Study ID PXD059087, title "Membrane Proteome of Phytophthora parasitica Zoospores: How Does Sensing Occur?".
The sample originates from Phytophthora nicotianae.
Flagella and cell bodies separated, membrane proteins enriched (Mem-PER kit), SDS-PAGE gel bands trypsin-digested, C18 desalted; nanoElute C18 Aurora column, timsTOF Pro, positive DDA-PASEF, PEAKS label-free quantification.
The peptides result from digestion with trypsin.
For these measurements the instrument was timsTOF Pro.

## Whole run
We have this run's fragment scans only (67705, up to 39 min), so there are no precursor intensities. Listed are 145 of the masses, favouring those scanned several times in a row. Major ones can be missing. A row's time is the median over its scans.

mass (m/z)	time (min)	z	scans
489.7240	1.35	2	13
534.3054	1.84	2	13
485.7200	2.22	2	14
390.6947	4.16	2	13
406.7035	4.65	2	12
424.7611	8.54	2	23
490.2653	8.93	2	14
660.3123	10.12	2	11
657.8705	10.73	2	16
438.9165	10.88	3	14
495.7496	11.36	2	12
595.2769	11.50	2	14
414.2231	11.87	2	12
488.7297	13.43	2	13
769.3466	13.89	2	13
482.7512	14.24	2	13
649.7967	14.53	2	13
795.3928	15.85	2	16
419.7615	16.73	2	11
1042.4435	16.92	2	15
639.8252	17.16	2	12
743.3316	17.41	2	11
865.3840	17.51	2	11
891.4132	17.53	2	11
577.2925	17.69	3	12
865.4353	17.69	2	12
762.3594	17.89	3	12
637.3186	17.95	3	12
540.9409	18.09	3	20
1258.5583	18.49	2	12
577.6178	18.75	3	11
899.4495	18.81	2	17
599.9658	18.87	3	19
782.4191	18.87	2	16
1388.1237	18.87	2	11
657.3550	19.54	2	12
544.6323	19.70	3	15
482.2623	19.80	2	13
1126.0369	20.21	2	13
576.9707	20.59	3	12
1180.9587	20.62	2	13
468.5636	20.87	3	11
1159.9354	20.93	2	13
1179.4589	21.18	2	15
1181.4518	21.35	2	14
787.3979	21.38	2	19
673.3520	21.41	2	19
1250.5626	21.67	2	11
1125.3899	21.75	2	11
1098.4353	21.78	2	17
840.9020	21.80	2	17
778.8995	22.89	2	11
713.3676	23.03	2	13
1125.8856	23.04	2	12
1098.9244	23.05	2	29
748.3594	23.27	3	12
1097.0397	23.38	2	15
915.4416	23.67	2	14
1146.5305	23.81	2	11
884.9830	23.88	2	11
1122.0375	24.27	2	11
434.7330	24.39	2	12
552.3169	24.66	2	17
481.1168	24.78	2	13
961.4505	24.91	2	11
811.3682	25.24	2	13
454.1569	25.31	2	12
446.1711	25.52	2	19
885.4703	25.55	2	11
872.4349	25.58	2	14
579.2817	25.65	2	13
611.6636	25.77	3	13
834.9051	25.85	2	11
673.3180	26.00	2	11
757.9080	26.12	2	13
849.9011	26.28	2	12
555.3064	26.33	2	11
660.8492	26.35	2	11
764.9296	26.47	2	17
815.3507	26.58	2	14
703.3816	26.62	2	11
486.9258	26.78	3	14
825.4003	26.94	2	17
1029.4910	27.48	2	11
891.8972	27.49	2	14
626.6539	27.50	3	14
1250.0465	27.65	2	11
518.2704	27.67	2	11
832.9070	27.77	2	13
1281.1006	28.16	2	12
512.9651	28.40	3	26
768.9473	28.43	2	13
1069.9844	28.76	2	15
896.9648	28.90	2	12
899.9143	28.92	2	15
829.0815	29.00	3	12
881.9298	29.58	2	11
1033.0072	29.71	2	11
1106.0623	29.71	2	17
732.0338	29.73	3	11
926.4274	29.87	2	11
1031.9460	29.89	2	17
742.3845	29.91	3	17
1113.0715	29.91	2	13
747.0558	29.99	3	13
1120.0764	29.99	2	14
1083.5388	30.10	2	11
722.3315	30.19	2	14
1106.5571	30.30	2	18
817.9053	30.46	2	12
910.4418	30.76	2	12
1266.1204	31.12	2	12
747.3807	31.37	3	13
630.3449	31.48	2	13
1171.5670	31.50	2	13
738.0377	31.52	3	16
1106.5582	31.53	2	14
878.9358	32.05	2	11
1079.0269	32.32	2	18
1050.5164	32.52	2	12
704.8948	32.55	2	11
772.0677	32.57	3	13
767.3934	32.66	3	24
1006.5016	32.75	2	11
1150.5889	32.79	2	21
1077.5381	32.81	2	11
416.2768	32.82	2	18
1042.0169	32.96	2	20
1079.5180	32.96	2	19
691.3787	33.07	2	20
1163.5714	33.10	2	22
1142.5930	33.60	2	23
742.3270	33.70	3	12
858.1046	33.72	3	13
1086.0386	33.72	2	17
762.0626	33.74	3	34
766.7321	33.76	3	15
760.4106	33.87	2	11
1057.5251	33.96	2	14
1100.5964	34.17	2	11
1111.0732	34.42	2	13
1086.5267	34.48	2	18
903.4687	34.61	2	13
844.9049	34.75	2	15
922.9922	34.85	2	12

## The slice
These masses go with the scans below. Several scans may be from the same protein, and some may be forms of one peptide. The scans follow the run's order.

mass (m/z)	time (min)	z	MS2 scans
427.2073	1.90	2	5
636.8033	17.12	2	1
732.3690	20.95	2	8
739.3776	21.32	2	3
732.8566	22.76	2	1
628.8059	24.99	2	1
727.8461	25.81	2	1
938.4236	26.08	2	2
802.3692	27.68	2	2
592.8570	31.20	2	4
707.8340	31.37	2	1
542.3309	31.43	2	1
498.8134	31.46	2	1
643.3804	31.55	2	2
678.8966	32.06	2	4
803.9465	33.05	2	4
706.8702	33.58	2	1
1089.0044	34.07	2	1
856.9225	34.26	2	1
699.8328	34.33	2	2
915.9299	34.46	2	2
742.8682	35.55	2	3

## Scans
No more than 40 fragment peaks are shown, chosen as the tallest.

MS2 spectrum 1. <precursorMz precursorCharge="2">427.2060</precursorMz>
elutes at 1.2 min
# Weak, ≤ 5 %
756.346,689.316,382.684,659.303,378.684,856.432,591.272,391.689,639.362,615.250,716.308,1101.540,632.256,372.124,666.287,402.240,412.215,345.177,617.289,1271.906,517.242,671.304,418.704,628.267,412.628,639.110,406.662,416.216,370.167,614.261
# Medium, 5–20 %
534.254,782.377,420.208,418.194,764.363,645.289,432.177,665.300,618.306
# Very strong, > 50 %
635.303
Interpretation: AFTNTDGK [confident, 98%]
Explained peaks: y7-H2O(2+) at 382.684; y7(2+) at 391.689; y4 at 420.208; int. TNTD at 432.177; b5-H2O at 517.242; y5 at 534.254; y6-H2O at 617.289; y6 at 635.303; y7-H2O at 764.363; y7 at 782.377

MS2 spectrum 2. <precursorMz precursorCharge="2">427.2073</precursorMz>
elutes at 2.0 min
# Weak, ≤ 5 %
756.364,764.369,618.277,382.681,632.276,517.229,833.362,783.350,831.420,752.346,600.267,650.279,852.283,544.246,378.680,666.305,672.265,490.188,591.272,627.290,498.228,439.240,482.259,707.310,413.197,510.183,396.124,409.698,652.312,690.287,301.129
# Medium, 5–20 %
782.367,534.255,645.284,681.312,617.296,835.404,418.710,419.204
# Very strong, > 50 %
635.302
The same precursor as scan 1. The peaks in common include scan 1's y5, y6 and y7.
Interpretation: AFTNTDGK [confident, 99%]
Explained peaks: y7-H2O(2+) at 382.681; y5-NH3 at 517.229; y5 at 534.255; y6-H2O at 617.296; y6-NH3 at 618.277; b6-H2O at 632.276; y6 at 635.302; b6 at 650.279; b7 at 707.310; y7-H2O at 764.369; y7 at 782.367

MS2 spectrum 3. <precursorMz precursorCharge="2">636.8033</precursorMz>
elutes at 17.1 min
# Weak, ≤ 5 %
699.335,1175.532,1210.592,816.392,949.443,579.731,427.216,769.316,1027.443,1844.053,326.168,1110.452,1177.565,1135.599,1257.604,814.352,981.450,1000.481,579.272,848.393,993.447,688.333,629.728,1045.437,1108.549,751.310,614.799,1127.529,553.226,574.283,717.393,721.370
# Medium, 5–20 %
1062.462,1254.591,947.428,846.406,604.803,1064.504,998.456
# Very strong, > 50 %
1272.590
Interpretation: PIDTFNQYM(+15.99)K [confident, 99%]
Explained peaks: b3 at 326.168; b4 at 427.216; b5 at 574.283; y9-H2O(2+) at 579.272; p-CH4SO(2+) at 604.803; b6 at 688.333; b7 at 816.392; y7 at 947.428; y8-CH4SO at 998.456; y8-NH3 at 1045.437; y8 at 1062.462; y9 at 1175.532; p at 1272.590

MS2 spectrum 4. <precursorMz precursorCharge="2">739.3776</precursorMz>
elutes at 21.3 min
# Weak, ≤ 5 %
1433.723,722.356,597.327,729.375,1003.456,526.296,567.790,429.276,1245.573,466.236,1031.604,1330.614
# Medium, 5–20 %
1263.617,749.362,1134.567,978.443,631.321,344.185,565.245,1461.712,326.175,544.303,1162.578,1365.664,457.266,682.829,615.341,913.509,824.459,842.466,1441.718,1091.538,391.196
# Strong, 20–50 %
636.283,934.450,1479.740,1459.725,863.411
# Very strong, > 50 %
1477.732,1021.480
Interpretation: LTELSANIAC(+71.04)SER [fairly confident, 90%]
Explained peaks: b3-H2O at 326.175; b3 at 344.185; y3 at 391.196; a4 at 429.276; b4 at 457.266; b5-H2O at 526.296; b5 at 544.303; y4 at 565.245; y10(2+) at 567.790; b6-H2O at 597.327; b6 at 615.341; y5 at 636.283; y12(2+) at 682.829; b7 at 729.375; y6 at 749.362; b8-H2O at 824.459; b8 at 842.466; y7 at 863.411; b9 at 913.509; y8 at 934.450; y9 at 1021.480; y10 at 1134.567; y11 at 1263.617

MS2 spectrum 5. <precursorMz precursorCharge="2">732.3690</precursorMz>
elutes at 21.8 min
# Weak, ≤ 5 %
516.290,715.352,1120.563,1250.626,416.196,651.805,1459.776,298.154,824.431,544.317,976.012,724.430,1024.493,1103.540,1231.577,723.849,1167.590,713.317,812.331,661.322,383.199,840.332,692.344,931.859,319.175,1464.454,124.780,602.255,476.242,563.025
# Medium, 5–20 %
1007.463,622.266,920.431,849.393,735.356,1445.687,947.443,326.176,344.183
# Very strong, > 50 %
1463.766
Relative to scan 4, the neutral mass is about 14.02 Da lighter. Shared peaks include that scan's b3. Moved by the same mass: that scan's y5 to 622.266, y6 to 735.356, y7 to 849.393, y8 to 920.431, y9 to 1007.463.
Interpretation: LTELSANIAC(+57.02)SER [confident, 99%]
Explained peaks: b3-H2O at 326.176; b3 at 344.183; y7-H2O(2+) at 416.196; y5 at 622.266; p-NH3(2+) at 723.849; y6 at 735.356; y7 at 849.393; y8 at 920.431; y9 at 1007.463; y11-H2O at 1231.577

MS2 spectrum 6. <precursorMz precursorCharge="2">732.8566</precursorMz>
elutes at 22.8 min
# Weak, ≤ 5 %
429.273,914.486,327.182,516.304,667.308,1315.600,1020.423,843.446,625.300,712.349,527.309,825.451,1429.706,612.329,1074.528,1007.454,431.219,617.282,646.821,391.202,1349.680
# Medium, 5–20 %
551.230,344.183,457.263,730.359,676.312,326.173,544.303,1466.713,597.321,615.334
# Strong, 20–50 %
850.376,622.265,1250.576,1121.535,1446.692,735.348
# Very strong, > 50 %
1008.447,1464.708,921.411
Compared with scan 5, the neutral mass is about 0.98 Da heavier. Shared peaks include scan 5's b3, y5 and y6. Shifted by that mass: that scan's y7 to 850.376, y8 to 921.411, y9 to 1008.447.
Interpretation: LTELSAN(+0.98)IAC(+57.02)SER [confident, 99%]
Explained peaks: b3-H2O at 326.173; b3 at 344.183; a4 at 429.273; b4 at 457.263; a5 at 516.304; b5 at 544.303; y4 at 551.230; b6-H2O at 597.321; b6 at 615.334; y11-NH3(2+) at 617.282; y5 at 622.265; y12-H2O(2+) at 667.308; y12(2+) at 676.312; b7-H2O at 712.349; b7 at 730.359; y6 at 735.348; b8-H2O at 825.451; b8 at 843.446; y7 at 850.376; b9 at 914.486; y8 at 921.411; y9 at 1008.447; b10 at 1074.528; y10 at 1121.535; y11 at 1250.576; p at 1464.708

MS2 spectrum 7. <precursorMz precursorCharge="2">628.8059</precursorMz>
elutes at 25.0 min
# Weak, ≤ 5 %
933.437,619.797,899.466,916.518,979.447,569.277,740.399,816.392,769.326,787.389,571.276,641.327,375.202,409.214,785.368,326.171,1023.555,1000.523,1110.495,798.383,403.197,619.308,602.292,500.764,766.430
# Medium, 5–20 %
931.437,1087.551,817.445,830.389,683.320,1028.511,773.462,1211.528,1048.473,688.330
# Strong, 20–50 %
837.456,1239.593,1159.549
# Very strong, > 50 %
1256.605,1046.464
Against scan 3, the neutral mass is about 15.99 Da lighter. The peaks in common include that scan's b3, b6 and b7. Shifted by that mass: that scan's y7 to 931.437, y8 to 1046.464, y9 to 1159.549.
Interpretation: PIDTFNQYMK [confident, 99%]
Explained peaks: b3 at 326.171; b4-H2O at 409.214; y4 at 569.277; y9-H2O(2+) at 571.276; p-H2O(2+) at 619.797; y5 at 683.320; b6 at 688.330; b7-H2O at 798.383; b7 at 816.392; y6 at 830.389; y7 at 931.437; b8 at 979.447; y8 at 1046.464; b9 at 1110.495; y9 at 1159.549; p at 1256.605

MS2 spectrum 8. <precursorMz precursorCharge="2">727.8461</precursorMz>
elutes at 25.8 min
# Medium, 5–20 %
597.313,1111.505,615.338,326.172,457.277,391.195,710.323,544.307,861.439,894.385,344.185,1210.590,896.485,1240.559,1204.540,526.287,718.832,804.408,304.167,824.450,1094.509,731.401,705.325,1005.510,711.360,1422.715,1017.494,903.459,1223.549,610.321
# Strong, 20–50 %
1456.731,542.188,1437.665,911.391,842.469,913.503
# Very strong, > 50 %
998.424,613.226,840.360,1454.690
Against scan 5, this peptide measures about 9.05 Da lighter. The peaks in common include scan 5's b3. Shifted by that mass: that scan's y5 to 613.226, y7 to 840.360, y8 to 911.391, y9 to 998.424.
Interpretation: LTELSANIAC(+47.98)SER [fairly confident, 90%]
Explained peaks: y2 at 304.167; b3-H2O at 326.172; b3 at 344.185; y3 at 391.195; b5-H2O at 526.287; y4 at 542.188; b5 at 544.307; b6-H2O at 597.313; y5 at 613.226; b6 at 615.338; b7-H2O at 711.360; p-H2O(2+) at 718.832; b8-H2O at 824.450; y7 at 840.360; b8 at 842.469; b9-NH3 at 896.485; y8 at 911.391; b9 at 913.503; y9 at 998.424; y10 at 1111.505; y11 at 1240.559; p at 1454.690

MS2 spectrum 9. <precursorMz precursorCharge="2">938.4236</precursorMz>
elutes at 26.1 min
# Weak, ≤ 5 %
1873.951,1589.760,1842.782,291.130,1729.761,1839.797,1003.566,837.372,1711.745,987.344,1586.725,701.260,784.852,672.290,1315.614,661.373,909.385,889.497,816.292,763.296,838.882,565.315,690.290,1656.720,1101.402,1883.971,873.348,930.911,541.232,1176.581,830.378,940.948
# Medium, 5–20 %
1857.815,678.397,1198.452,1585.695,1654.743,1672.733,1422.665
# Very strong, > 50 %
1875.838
Interpretation: SLNLHIPNNGDC(+57.02)SYSGQ [confident, 99%]
Explained peaks: y3 at 291.130; y5 at 541.232; b5 at 565.315; b6-NH3 at 661.373; b6 at 678.397; y6 at 701.260; b14-NH3(2+) at 784.852; y7 at 816.292; b8 at 889.497; y9 at 987.344; y10 at 1101.402; y11 at 1198.452; b13 at 1422.665; b14 at 1585.695; b15-H2O at 1654.743; b15 at 1672.733; b16-H2O at 1711.745; b16 at 1729.761; p at 1875.838

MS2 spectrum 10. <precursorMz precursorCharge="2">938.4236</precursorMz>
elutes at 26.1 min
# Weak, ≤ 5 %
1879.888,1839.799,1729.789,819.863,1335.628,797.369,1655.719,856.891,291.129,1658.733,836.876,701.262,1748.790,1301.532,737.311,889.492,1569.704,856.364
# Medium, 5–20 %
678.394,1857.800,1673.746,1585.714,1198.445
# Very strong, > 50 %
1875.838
Same precursor as scan 9 and at about the same time. The peaks in common include scan 9's b6, b8, b14, b16, y3, y6 and y11.
Interpretation: SLNLHIPNNGDC(+57.02)SYSGQ [fairly confident, 90%]
Explained peaks: y3 at 291.129; b6 at 678.394; y6 at 701.262; b15(2+) at 836.876; b8 at 889.492; y11 at 1198.445; b12 at 1335.628; b14 at 1585.714; b15-NH3 at 1655.719; b16 at 1729.789; p at 1875.838

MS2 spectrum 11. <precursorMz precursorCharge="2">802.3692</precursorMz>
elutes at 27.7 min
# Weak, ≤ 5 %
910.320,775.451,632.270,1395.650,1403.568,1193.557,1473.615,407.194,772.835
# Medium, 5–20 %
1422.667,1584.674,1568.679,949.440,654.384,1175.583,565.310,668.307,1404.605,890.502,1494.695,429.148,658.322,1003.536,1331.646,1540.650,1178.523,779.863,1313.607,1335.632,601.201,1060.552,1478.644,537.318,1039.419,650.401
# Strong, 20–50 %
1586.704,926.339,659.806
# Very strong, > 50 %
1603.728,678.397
Relative to scan 9, the neutral mass is about 272.11 Da lighter. The peaks in common include scan 9's b5, b6 and b13. Moved by the same mass: scan 9's y6 to 429.148 (y3 here), y11 to 926.339 (y8 here).
Interpretation: SLNLHIPNNGDC(+57.02)SY [confident, 99%]
Explained peaks: y3 at 429.148; a5 at 537.318; b5 at 565.310; y5 at 601.201; a6 at 650.401; b12-NH3(2+) at 659.806; b12(2+) at 668.307; b6 at 678.397; b7 at 775.451; y8 at 926.339; b9 at 1003.536; y9 at 1039.419; b10 at 1060.552; b11 at 1175.583; b12 at 1335.632; b13-H2O at 1404.605; b13 at 1422.667; p at 1603.728

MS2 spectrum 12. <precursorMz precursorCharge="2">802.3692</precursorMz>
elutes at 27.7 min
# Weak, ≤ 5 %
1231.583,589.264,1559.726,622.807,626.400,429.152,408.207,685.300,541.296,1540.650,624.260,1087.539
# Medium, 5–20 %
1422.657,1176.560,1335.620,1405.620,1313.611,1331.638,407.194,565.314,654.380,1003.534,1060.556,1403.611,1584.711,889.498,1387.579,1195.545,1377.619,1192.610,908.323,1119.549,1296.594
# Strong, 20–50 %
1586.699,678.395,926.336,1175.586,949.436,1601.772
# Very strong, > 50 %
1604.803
The same precursor as scan 11 and at about the same time. Recurring here: scan 11's b6, b9, b10, b11, b12, b13, y3 and y8.
Interpretation: SLNLHIPNNGDC(+57.02)SY [confident, 99%]
Explained peaks: y3 at 429.152; b5 at 565.314; b6 at 678.395; b8 at 889.498; y8-H2O at 908.323; y8 at 926.336; b9 at 1003.534; b10 at 1060.556; b11 at 1175.586; b12 at 1335.620; y12 at 1403.611; b13-NH3 at 1405.620; b13 at 1422.657

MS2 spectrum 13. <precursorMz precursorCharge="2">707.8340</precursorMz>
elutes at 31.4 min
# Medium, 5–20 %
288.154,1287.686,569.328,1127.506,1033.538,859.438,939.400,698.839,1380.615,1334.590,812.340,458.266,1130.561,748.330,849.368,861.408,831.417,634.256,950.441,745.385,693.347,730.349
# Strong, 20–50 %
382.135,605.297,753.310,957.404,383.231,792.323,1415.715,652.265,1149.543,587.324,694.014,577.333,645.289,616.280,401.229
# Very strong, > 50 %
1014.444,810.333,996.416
Interpretation: SVTIGFGTNGVDTM(+15.99) [fairly confident, 90%]
Explained peaks: b3 at 288.154; y3 at 382.135; b4-H2O at 383.231; b5 at 458.266; b6-H2O at 587.324; y6-H2O at 634.256; y6 at 652.265; p-H2O(2+) at 698.839; b8-H2O at 745.385; y7 at 753.310; y8-H2O at 792.323; y8 at 810.333; b9-H2O at 859.438; y9-H2O at 939.400; y9 at 957.404; y10-H2O at 996.416; y10 at 1014.444; b11 at 1033.538; y11 at 1127.506; b12-H2O at 1130.561

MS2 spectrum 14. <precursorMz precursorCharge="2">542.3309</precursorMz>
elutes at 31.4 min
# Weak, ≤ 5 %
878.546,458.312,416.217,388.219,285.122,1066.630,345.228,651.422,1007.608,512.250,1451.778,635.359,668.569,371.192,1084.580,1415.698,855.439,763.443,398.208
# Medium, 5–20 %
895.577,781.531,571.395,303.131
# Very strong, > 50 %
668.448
Interpretation: STNLPLIGLR [confident, 99%]
Explained peaks: b3-H2O at 285.122; b3 at 303.131; y3 at 345.228; a4 at 388.219; b4-H2O at 398.208; b4 at 416.217; y4 at 458.312; y5 at 571.395; y6-NH3 at 651.422; y6 at 668.448; y7 at 781.531; y8-NH3 at 878.546; y8 at 895.577

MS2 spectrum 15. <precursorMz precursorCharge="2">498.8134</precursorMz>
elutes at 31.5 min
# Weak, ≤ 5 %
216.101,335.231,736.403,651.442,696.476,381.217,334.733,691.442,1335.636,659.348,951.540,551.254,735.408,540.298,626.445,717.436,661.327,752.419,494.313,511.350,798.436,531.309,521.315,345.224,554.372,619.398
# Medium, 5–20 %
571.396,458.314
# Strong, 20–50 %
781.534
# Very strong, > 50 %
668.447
Relative to scan 14, this peptide measures about 87.04 Da lighter. The peaks in common include scan 14's y3, y4, y5, y6 and y7. Shifted by that mass: that scan's b3 to 216.101 (b2 here).
Interpretation: TNLPLIGLR [confident, 99%]
Explained peaks: b2 at 216.101; y6(2+) at 334.733; y3 at 345.224; y4 at 458.314; b5-H2O at 521.315; y5-NH3 at 554.372; y5 at 571.396; y6 at 668.447; y7 at 781.534

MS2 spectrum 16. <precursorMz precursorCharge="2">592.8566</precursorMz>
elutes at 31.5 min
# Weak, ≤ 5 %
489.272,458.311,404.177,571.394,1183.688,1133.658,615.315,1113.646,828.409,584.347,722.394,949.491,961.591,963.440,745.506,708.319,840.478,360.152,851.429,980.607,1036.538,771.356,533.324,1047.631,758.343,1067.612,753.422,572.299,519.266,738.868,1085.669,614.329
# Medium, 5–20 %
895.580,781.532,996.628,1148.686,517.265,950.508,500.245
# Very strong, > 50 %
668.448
Compared with scan 14, the neutral mass is about 101.05 Da heavier. The peaks in common include scan 14's y4, y5, y6, y7 and y8. Shifted by that mass: scan 14's b3 to 404.177 (b4 here), b4 to 517.265 (b5 here).
Interpretation: TSTNLPLIGLR [confident, 99%]
Explained peaks: b4 at 404.177; y4 at 458.311; a5 at 489.272; b5-NH3 at 500.245; b5 at 517.265; y10-H2O(2+) at 533.324; y5 at 571.394; p-NH3(2+) at 584.347; y6 at 668.448; y7 at 781.532; b8 at 840.478; y8 at 895.580; y9 at 996.628

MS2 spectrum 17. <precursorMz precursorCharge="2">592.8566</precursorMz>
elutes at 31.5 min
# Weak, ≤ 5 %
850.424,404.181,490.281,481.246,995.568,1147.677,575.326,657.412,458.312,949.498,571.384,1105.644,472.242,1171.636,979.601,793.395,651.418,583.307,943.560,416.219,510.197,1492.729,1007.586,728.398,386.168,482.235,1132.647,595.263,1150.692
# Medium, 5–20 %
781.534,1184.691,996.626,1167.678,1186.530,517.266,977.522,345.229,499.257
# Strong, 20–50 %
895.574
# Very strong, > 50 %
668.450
The same precursor as scan 16 and at about the same time. The peaks in common include scan 16's b4, b5, y4, y6, y7, y8 and y9.
Interpretation: TSTNLPLIGLR [confident, 99%]
Explained peaks: y3 at 345.229; b4-H2O at 386.168; b4 at 404.181; int. STNL at 416.219; y4 at 458.312; b5-H2O at 499.257; b5 at 517.266; y6-NH3 at 651.418; y6 at 668.450; y7 at 781.534; y8 at 895.574; y9-NH3 at 979.601; y9 at 996.626

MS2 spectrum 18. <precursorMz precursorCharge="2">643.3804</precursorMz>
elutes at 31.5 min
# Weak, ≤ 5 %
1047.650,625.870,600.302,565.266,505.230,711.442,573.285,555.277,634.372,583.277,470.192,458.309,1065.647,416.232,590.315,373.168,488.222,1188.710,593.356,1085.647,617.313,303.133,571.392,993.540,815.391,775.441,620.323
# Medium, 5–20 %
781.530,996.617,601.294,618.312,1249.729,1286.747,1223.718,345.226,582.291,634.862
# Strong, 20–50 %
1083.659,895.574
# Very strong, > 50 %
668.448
Compared with scan 16, this peptide measures about 101.05 Da heavier. Shared peaks include that scan's y4, y5, y6, y7, y8 and y9. Moved by the same mass: scan 16's b4 to 505.230 (b5 here), b5 to 618.312 (b6 here).
Interpretation: TTSTNLPLIGLR [confident, 99%]
Explained peaks: int. STN at 303.133; y3 at 345.226; b4-H2O at 373.168; y4 at 458.309; b5 at 505.230; y5 at 571.392; a6 at 590.315; b6-H2O at 600.302; b6 at 618.312; p-H2O(2+) at 634.372; p-NH3(2+) at 634.862; y6 at 668.448; y7 at 781.530; y8 at 895.574; y9 at 996.617; y10-H2O at 1065.647; y10 at 1083.659

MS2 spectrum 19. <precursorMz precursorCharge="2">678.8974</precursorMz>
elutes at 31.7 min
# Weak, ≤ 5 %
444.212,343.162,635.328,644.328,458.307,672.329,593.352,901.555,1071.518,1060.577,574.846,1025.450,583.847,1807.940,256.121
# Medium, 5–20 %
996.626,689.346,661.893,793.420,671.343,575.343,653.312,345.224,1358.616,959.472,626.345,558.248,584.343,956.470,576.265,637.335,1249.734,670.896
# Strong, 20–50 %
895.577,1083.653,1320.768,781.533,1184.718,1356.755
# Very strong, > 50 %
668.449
Compared with scan 18, this peptide measures about 71.03 Da heavier. The peaks in common include that scan's y3, y4, y6, y7, y8, y9 and y10. Shifted by that mass: scan 18's b5 to 576.265 (b6 here), b6 to 689.346 (b7 here).
Interpretation: ATTSTNLPLIGLR [confident, 99%]
Explained peaks: b4-H2O at 343.162; y3 at 345.224; b5-H2O at 444.212; y4 at 458.307; b6-H2O at 558.248; b6 at 576.265; y11-H2O(2+) at 583.847; y11-NH3(2+) at 584.343; y6 at 668.449; b7-H2O at 671.343; b7-NH3 at 672.329; b7 at 689.346; y7 at 781.533; y8 at 895.577; y9 at 996.626; y10 at 1083.653; y11 at 1184.718

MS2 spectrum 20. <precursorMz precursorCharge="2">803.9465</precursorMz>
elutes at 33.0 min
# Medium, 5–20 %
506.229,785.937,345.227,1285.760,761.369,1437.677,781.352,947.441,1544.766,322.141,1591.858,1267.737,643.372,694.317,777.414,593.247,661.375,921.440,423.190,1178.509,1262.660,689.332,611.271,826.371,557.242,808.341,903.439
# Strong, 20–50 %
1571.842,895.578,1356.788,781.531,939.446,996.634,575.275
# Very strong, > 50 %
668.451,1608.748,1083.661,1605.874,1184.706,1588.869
Against scan 19, the neutral mass is about 250.10 Da heavier. Recurring here: scan 19's y3, y6, y7, y8, y9, y10 and y11. Moved by the same mass: scan 19's b6 to 826.371 (b8 here), b7 to 939.446 (b9 here).
Interpretation: SYATTSTNLPLIGLR [confident, 99%]
Explained peaks: b3 at 322.141; y3 at 345.227; b4 at 423.190; b5-H2O at 506.229; b6 at 611.271; y12(2+) at 643.372; y6 at 668.451; b7-H2O at 694.317; y7 at 781.531; b8-H2O at 808.341; b8 at 826.371; y8 at 895.578; b9-H2O at 921.440; b9 at 939.446; y9 at 996.634; y10 at 1083.661; y11 at 1184.706; b12 at 1262.660; y12-H2O at 1267.737; y12 at 1285.760; y13 at 1356.788

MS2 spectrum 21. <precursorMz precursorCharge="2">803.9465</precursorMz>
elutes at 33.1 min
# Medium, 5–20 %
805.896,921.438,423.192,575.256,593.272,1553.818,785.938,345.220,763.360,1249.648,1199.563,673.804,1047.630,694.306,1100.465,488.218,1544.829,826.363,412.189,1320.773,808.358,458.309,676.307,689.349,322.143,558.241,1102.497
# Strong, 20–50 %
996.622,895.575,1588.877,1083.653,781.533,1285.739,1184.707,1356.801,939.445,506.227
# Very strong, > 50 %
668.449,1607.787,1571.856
The same precursor as scan 20 and at about the same time. The peaks in common include that scan's y6, y7, y8, y9, y10, y11, y12 and y13.
Interpretation: SYATTSTNLPLIGLR [confident, 99%]
Explained peaks: b3 at 322.143; y3 at 345.220; b4 at 423.192; y4 at 458.309; b5-H2O at 506.227; y6 at 668.449; b7-H2O at 694.306; y7 at 781.533; b8-H2O at 808.358; b8 at 826.363; y8 at 895.575; b9-H2O at 921.438; b9 at 939.445; y9 at 996.622; y10 at 1083.653; y11 at 1184.707; y12 at 1285.739; y13 at 1356.801

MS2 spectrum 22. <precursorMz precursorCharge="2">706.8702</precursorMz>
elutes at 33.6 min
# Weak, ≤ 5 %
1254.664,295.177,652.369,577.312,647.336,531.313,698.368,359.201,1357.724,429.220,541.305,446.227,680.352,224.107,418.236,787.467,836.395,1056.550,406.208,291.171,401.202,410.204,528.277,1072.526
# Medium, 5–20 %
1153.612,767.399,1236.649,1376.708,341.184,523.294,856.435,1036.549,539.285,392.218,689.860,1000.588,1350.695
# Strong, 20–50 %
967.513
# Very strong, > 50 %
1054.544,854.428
Interpretation: GTTVSLSDLFTSGK [confident, 99%]
Explained peaks: y3 at 291.171; b4-H2O at 341.184; y4 at 392.218; b5 at 446.227; y5 at 539.285; b6-H2O at 541.305; y11(2+) at 577.312; y6 at 652.369; y7 at 767.399; y8 at 854.428; y9 at 967.513; y10 at 1054.544; y11 at 1153.612; y12-H2O at 1236.649; y12 at 1254.664

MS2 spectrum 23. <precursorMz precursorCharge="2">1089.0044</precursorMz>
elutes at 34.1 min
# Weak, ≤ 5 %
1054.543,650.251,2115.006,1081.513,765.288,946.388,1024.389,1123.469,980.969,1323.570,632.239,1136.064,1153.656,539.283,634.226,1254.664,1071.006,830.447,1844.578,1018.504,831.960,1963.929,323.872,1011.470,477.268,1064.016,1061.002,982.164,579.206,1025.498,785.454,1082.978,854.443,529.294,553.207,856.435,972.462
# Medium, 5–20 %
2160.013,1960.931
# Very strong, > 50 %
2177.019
Compared with scan 22, the neutral mass is about 764.27 Da heavier. Recurring here: that scan's y5, y10 and y12.
Interpretation: SETM(+15.99)NADGTTVSLSDLFTSGK [fairly confident, 90%]
Explained peaks: y5 at 539.283; b5 at 579.206; b6-H2O at 632.239; b6 at 650.251; y19-NH3(2+) at 972.462; y19(2+) at 980.969; b10 at 1024.389; y10 at 1054.543; b11 at 1123.469; y12 at 1254.664; b13 at 1323.570; y19 at 1960.931

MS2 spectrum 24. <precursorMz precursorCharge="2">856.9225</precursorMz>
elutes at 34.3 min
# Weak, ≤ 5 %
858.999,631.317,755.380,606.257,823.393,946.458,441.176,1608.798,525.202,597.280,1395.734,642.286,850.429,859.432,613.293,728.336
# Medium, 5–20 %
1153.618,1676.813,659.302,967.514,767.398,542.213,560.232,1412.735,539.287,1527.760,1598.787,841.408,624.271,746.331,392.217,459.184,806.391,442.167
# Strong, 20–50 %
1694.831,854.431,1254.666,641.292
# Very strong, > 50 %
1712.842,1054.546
Against scan 22, this peptide measures about 300.10 Da heavier. Shared peaks include that scan's y4, y5, y7, y8, y9, y10, y11 and y12. Shifted by that mass: scan 22's b5 to 746.331 (b8 here).
Interpretation: NADGTTVSLSDLFTSGK [confident, 99%]
Explained peaks: y4 at 392.217; b5-H2O at 441.176; b5 at 459.184; y5 at 539.287; b6 at 560.232; b7-H2O at 641.292; b7 at 659.302; b8 at 746.331; y15-H2O(2+) at 755.380; y7 at 767.398; b9-H2O at 841.408; y8 at 854.431; b10 at 946.458; y9 at 967.514; y10 at 1054.546; y11 at 1153.618; y12 at 1254.666; y14 at 1412.735; y15 at 1527.760; y16 at 1598.787; p at 1712.842

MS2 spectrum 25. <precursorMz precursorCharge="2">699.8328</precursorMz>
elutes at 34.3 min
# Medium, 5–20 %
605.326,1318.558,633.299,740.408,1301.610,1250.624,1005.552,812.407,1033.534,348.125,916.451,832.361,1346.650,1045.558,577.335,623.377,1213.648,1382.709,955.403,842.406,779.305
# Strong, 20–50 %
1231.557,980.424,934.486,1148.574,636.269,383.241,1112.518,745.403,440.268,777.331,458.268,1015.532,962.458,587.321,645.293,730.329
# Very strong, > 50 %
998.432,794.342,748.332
Against scan 13, the neutral mass is about 16.00 Da lighter. Recurring here: that scan's b5 and b11. Shifted by that mass: that scan's y6 to 636.269, y8 to 794.342, y10 to 998.432.
Interpretation: SVTIGFGTNGVDTM [fairly confident, 90%]
Explained peaks: y3-H2O at 348.125; b5 at 458.268; a6 at 577.335; b6-H2O at 587.321; b6 at 605.326; y6 at 636.269; b8-H2O at 745.403; y8 at 794.342; b10-H2O at 916.451; b10 at 934.486; y10-H2O at 980.424; y10 at 998.432; b11-H2O at 1015.532; b11 at 1033.534; b12 at 1148.574

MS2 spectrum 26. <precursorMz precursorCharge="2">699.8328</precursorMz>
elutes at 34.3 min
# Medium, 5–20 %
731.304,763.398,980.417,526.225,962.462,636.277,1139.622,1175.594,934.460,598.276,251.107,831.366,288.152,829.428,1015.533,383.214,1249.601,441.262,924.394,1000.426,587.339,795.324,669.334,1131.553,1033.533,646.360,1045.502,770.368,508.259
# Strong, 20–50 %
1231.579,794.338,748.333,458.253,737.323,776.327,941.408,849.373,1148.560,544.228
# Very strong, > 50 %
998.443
Same precursor as scan 25 and at about the same time. Shared peaks include scan 25's b11, b12, y6, y8 and y10.
Interpretation: SVTIGFGTNGVDTM [confident, 99%]
Explained peaks: y2 at 251.107; b3 at 288.152; b5 at 458.253; y6 at 636.277; y7 at 737.323; b8 at 763.398; y8-H2O at 776.327; y8 at 794.338; y9-NH3 at 924.394; b10 at 934.460; y9 at 941.408; y10-H2O at 980.417; y10 at 998.443; b11-H2O at 1015.533; b11 at 1033.533; b12-NH3 at 1131.553; b12 at 1148.560; b13-H2O at 1231.579; b13 at 1249.601

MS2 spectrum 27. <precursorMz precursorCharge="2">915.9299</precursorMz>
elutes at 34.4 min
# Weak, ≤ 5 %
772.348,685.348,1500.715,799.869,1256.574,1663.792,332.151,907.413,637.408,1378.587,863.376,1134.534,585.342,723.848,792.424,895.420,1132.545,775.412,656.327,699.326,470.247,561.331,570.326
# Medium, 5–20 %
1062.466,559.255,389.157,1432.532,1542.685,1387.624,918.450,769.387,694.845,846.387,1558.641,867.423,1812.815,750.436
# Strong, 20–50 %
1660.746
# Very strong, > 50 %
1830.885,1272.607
Interpretation: GIC(+57.02)LDPIDTFNQYM(+15.99)K [confident, 99%]
Explained peaks: b5 at 559.255; y5 at 699.326; b7 at 769.387; y6 at 846.387; p-NH3(2+) at 907.413; y8 at 1062.466; b10 at 1132.545; y10 at 1272.607; y11 at 1387.624; y12 at 1500.715; y13 at 1660.746

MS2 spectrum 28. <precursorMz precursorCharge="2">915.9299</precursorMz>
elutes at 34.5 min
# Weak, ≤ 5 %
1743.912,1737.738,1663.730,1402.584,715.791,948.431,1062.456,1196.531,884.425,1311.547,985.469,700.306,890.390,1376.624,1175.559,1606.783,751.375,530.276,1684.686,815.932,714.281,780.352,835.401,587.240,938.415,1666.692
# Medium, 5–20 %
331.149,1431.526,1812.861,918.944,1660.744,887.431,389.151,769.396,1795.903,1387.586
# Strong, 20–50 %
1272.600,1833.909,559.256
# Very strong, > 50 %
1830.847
The same precursor as scan 27 and at about the same time. Recurring here: that scan's b5, b7, y8, y10 and y13.
Interpretation: GIC(+57.02)LDPIDTFNQYM(+15.99)K [confident, 99%]
Explained peaks: b3 at 331.149; int. C(+57.02)LD at 389.151; b5 at 559.256; b7-H2O at 751.375; b7 at 769.396; b8 at 884.425; y14(2+) at 887.431; b9 at 985.469; y8 at 1062.456; y9 at 1175.559; y10 at 1272.600; y13 at 1660.744; p at 1830.847

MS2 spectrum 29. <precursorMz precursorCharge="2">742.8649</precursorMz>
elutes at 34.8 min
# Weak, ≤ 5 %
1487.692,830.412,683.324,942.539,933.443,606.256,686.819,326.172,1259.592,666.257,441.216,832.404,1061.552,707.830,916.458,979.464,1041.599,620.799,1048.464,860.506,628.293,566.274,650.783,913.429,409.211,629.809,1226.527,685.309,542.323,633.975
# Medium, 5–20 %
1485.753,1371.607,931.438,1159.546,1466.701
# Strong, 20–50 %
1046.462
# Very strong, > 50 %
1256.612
Against scan 7, this peptide measures about 228.12 Da heavier. Shared peaks include scan 7's y5, y7, y8 and y9. Moved by the same mass: scan 7's b6 to 916.458 (b8 here).
Interpretation: LDPIDTFNQYMK [confident, 99%]
Explained peaks: b3 at 326.172; y3 at 441.216; y5 at 683.324; y7-H2O at 913.429; b8 at 916.458; y7 at 931.438; y8 at 1046.462; y9 at 1159.546; y10 at 1256.612; y11 at 1371.607

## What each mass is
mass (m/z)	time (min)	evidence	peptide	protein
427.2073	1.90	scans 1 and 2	AFTNTDGK	Uncharacterized protein (W2IZL2)
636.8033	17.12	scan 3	PIDTFNQYM(+15.99)K	Uncharacterized protein (W2IZL2)
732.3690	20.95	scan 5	LTELSANIAC(+57.02)SER	Uncharacterized protein (W2IZL2)
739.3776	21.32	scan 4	LTELSANIAC(+71.04)SER	Uncharacterized protein (W2IZL2)
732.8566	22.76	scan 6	LTELSAN(+0.98)IAC(+57.02)SER	Uncharacterized protein (W2IZL2)
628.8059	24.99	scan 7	PIDTFNQYMK	Uncharacterized protein (W2IZL2)
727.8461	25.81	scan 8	LTELSANIAC(+47.98)SER	Uncharacterized protein (W2IZL2)
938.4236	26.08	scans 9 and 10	SLNLHIPNNGDC(+57.02)SYSGQ	Uncharacterized protein (W2IZL2)
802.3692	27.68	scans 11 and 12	SLNLHIPNNGDC(+57.02)SY	Uncharacterized protein (W2IZL2)
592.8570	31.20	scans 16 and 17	TSTNLPLIGLR	Uncharacterized protein (W2IZL2)
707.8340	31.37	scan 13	SVTIGFGTNGVDTM(+15.99)	Uncharacterized protein (W2IZL2)
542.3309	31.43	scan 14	STNLPLIGLR	Uncharacterized protein (W2IZL2)
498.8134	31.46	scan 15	TNLPLIGLR	Uncharacterized protein (W2IZL2)
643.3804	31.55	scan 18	TTSTNLPLIGLR	Uncharacterized protein (W2IZL2)
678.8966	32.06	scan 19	ATTSTNLPLIGLR	Uncharacterized protein (W2IZL2)
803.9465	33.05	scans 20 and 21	SYATTSTNLPLIGLR	Uncharacterized protein (W2IZL2)
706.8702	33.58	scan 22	GTTVSLSDLFTSGK	Uncharacterized protein (W2IZL2)
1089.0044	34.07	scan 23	SETM(+15.99)NADGTTVSLSDLFTSGK	Uncharacterized protein (W2IZL2)
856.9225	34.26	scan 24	NADGTTVSLSDLFTSGK	Uncharacterized protein (W2IZL2)
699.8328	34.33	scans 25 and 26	SVTIGFGTNGVDTM	Uncharacterized protein (W2IZL2)
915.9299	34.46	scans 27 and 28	GIC(+57.02)LDPIDTFNQYM(+15.99)K	Uncharacterized protein (W2IZL2)
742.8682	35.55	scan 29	LDPIDTFNQYMK	Uncharacterized protein (W2IZL2)

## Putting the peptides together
- Scans 1, 2, 3, 4, 5, 6, 7, 8, 9, 10, 11, 12, 13, 14, 15, 16, 17, 18, 19, 20, 21, 22, 23, 24, 25, 26, 27, 28 and 29: 17 peptides of Uncharacterized protein (L916_09083, W2IZL2). These scans cover residues 168-180, 233-269, 275-295, 304-318 and 356-372 of its 416 residues.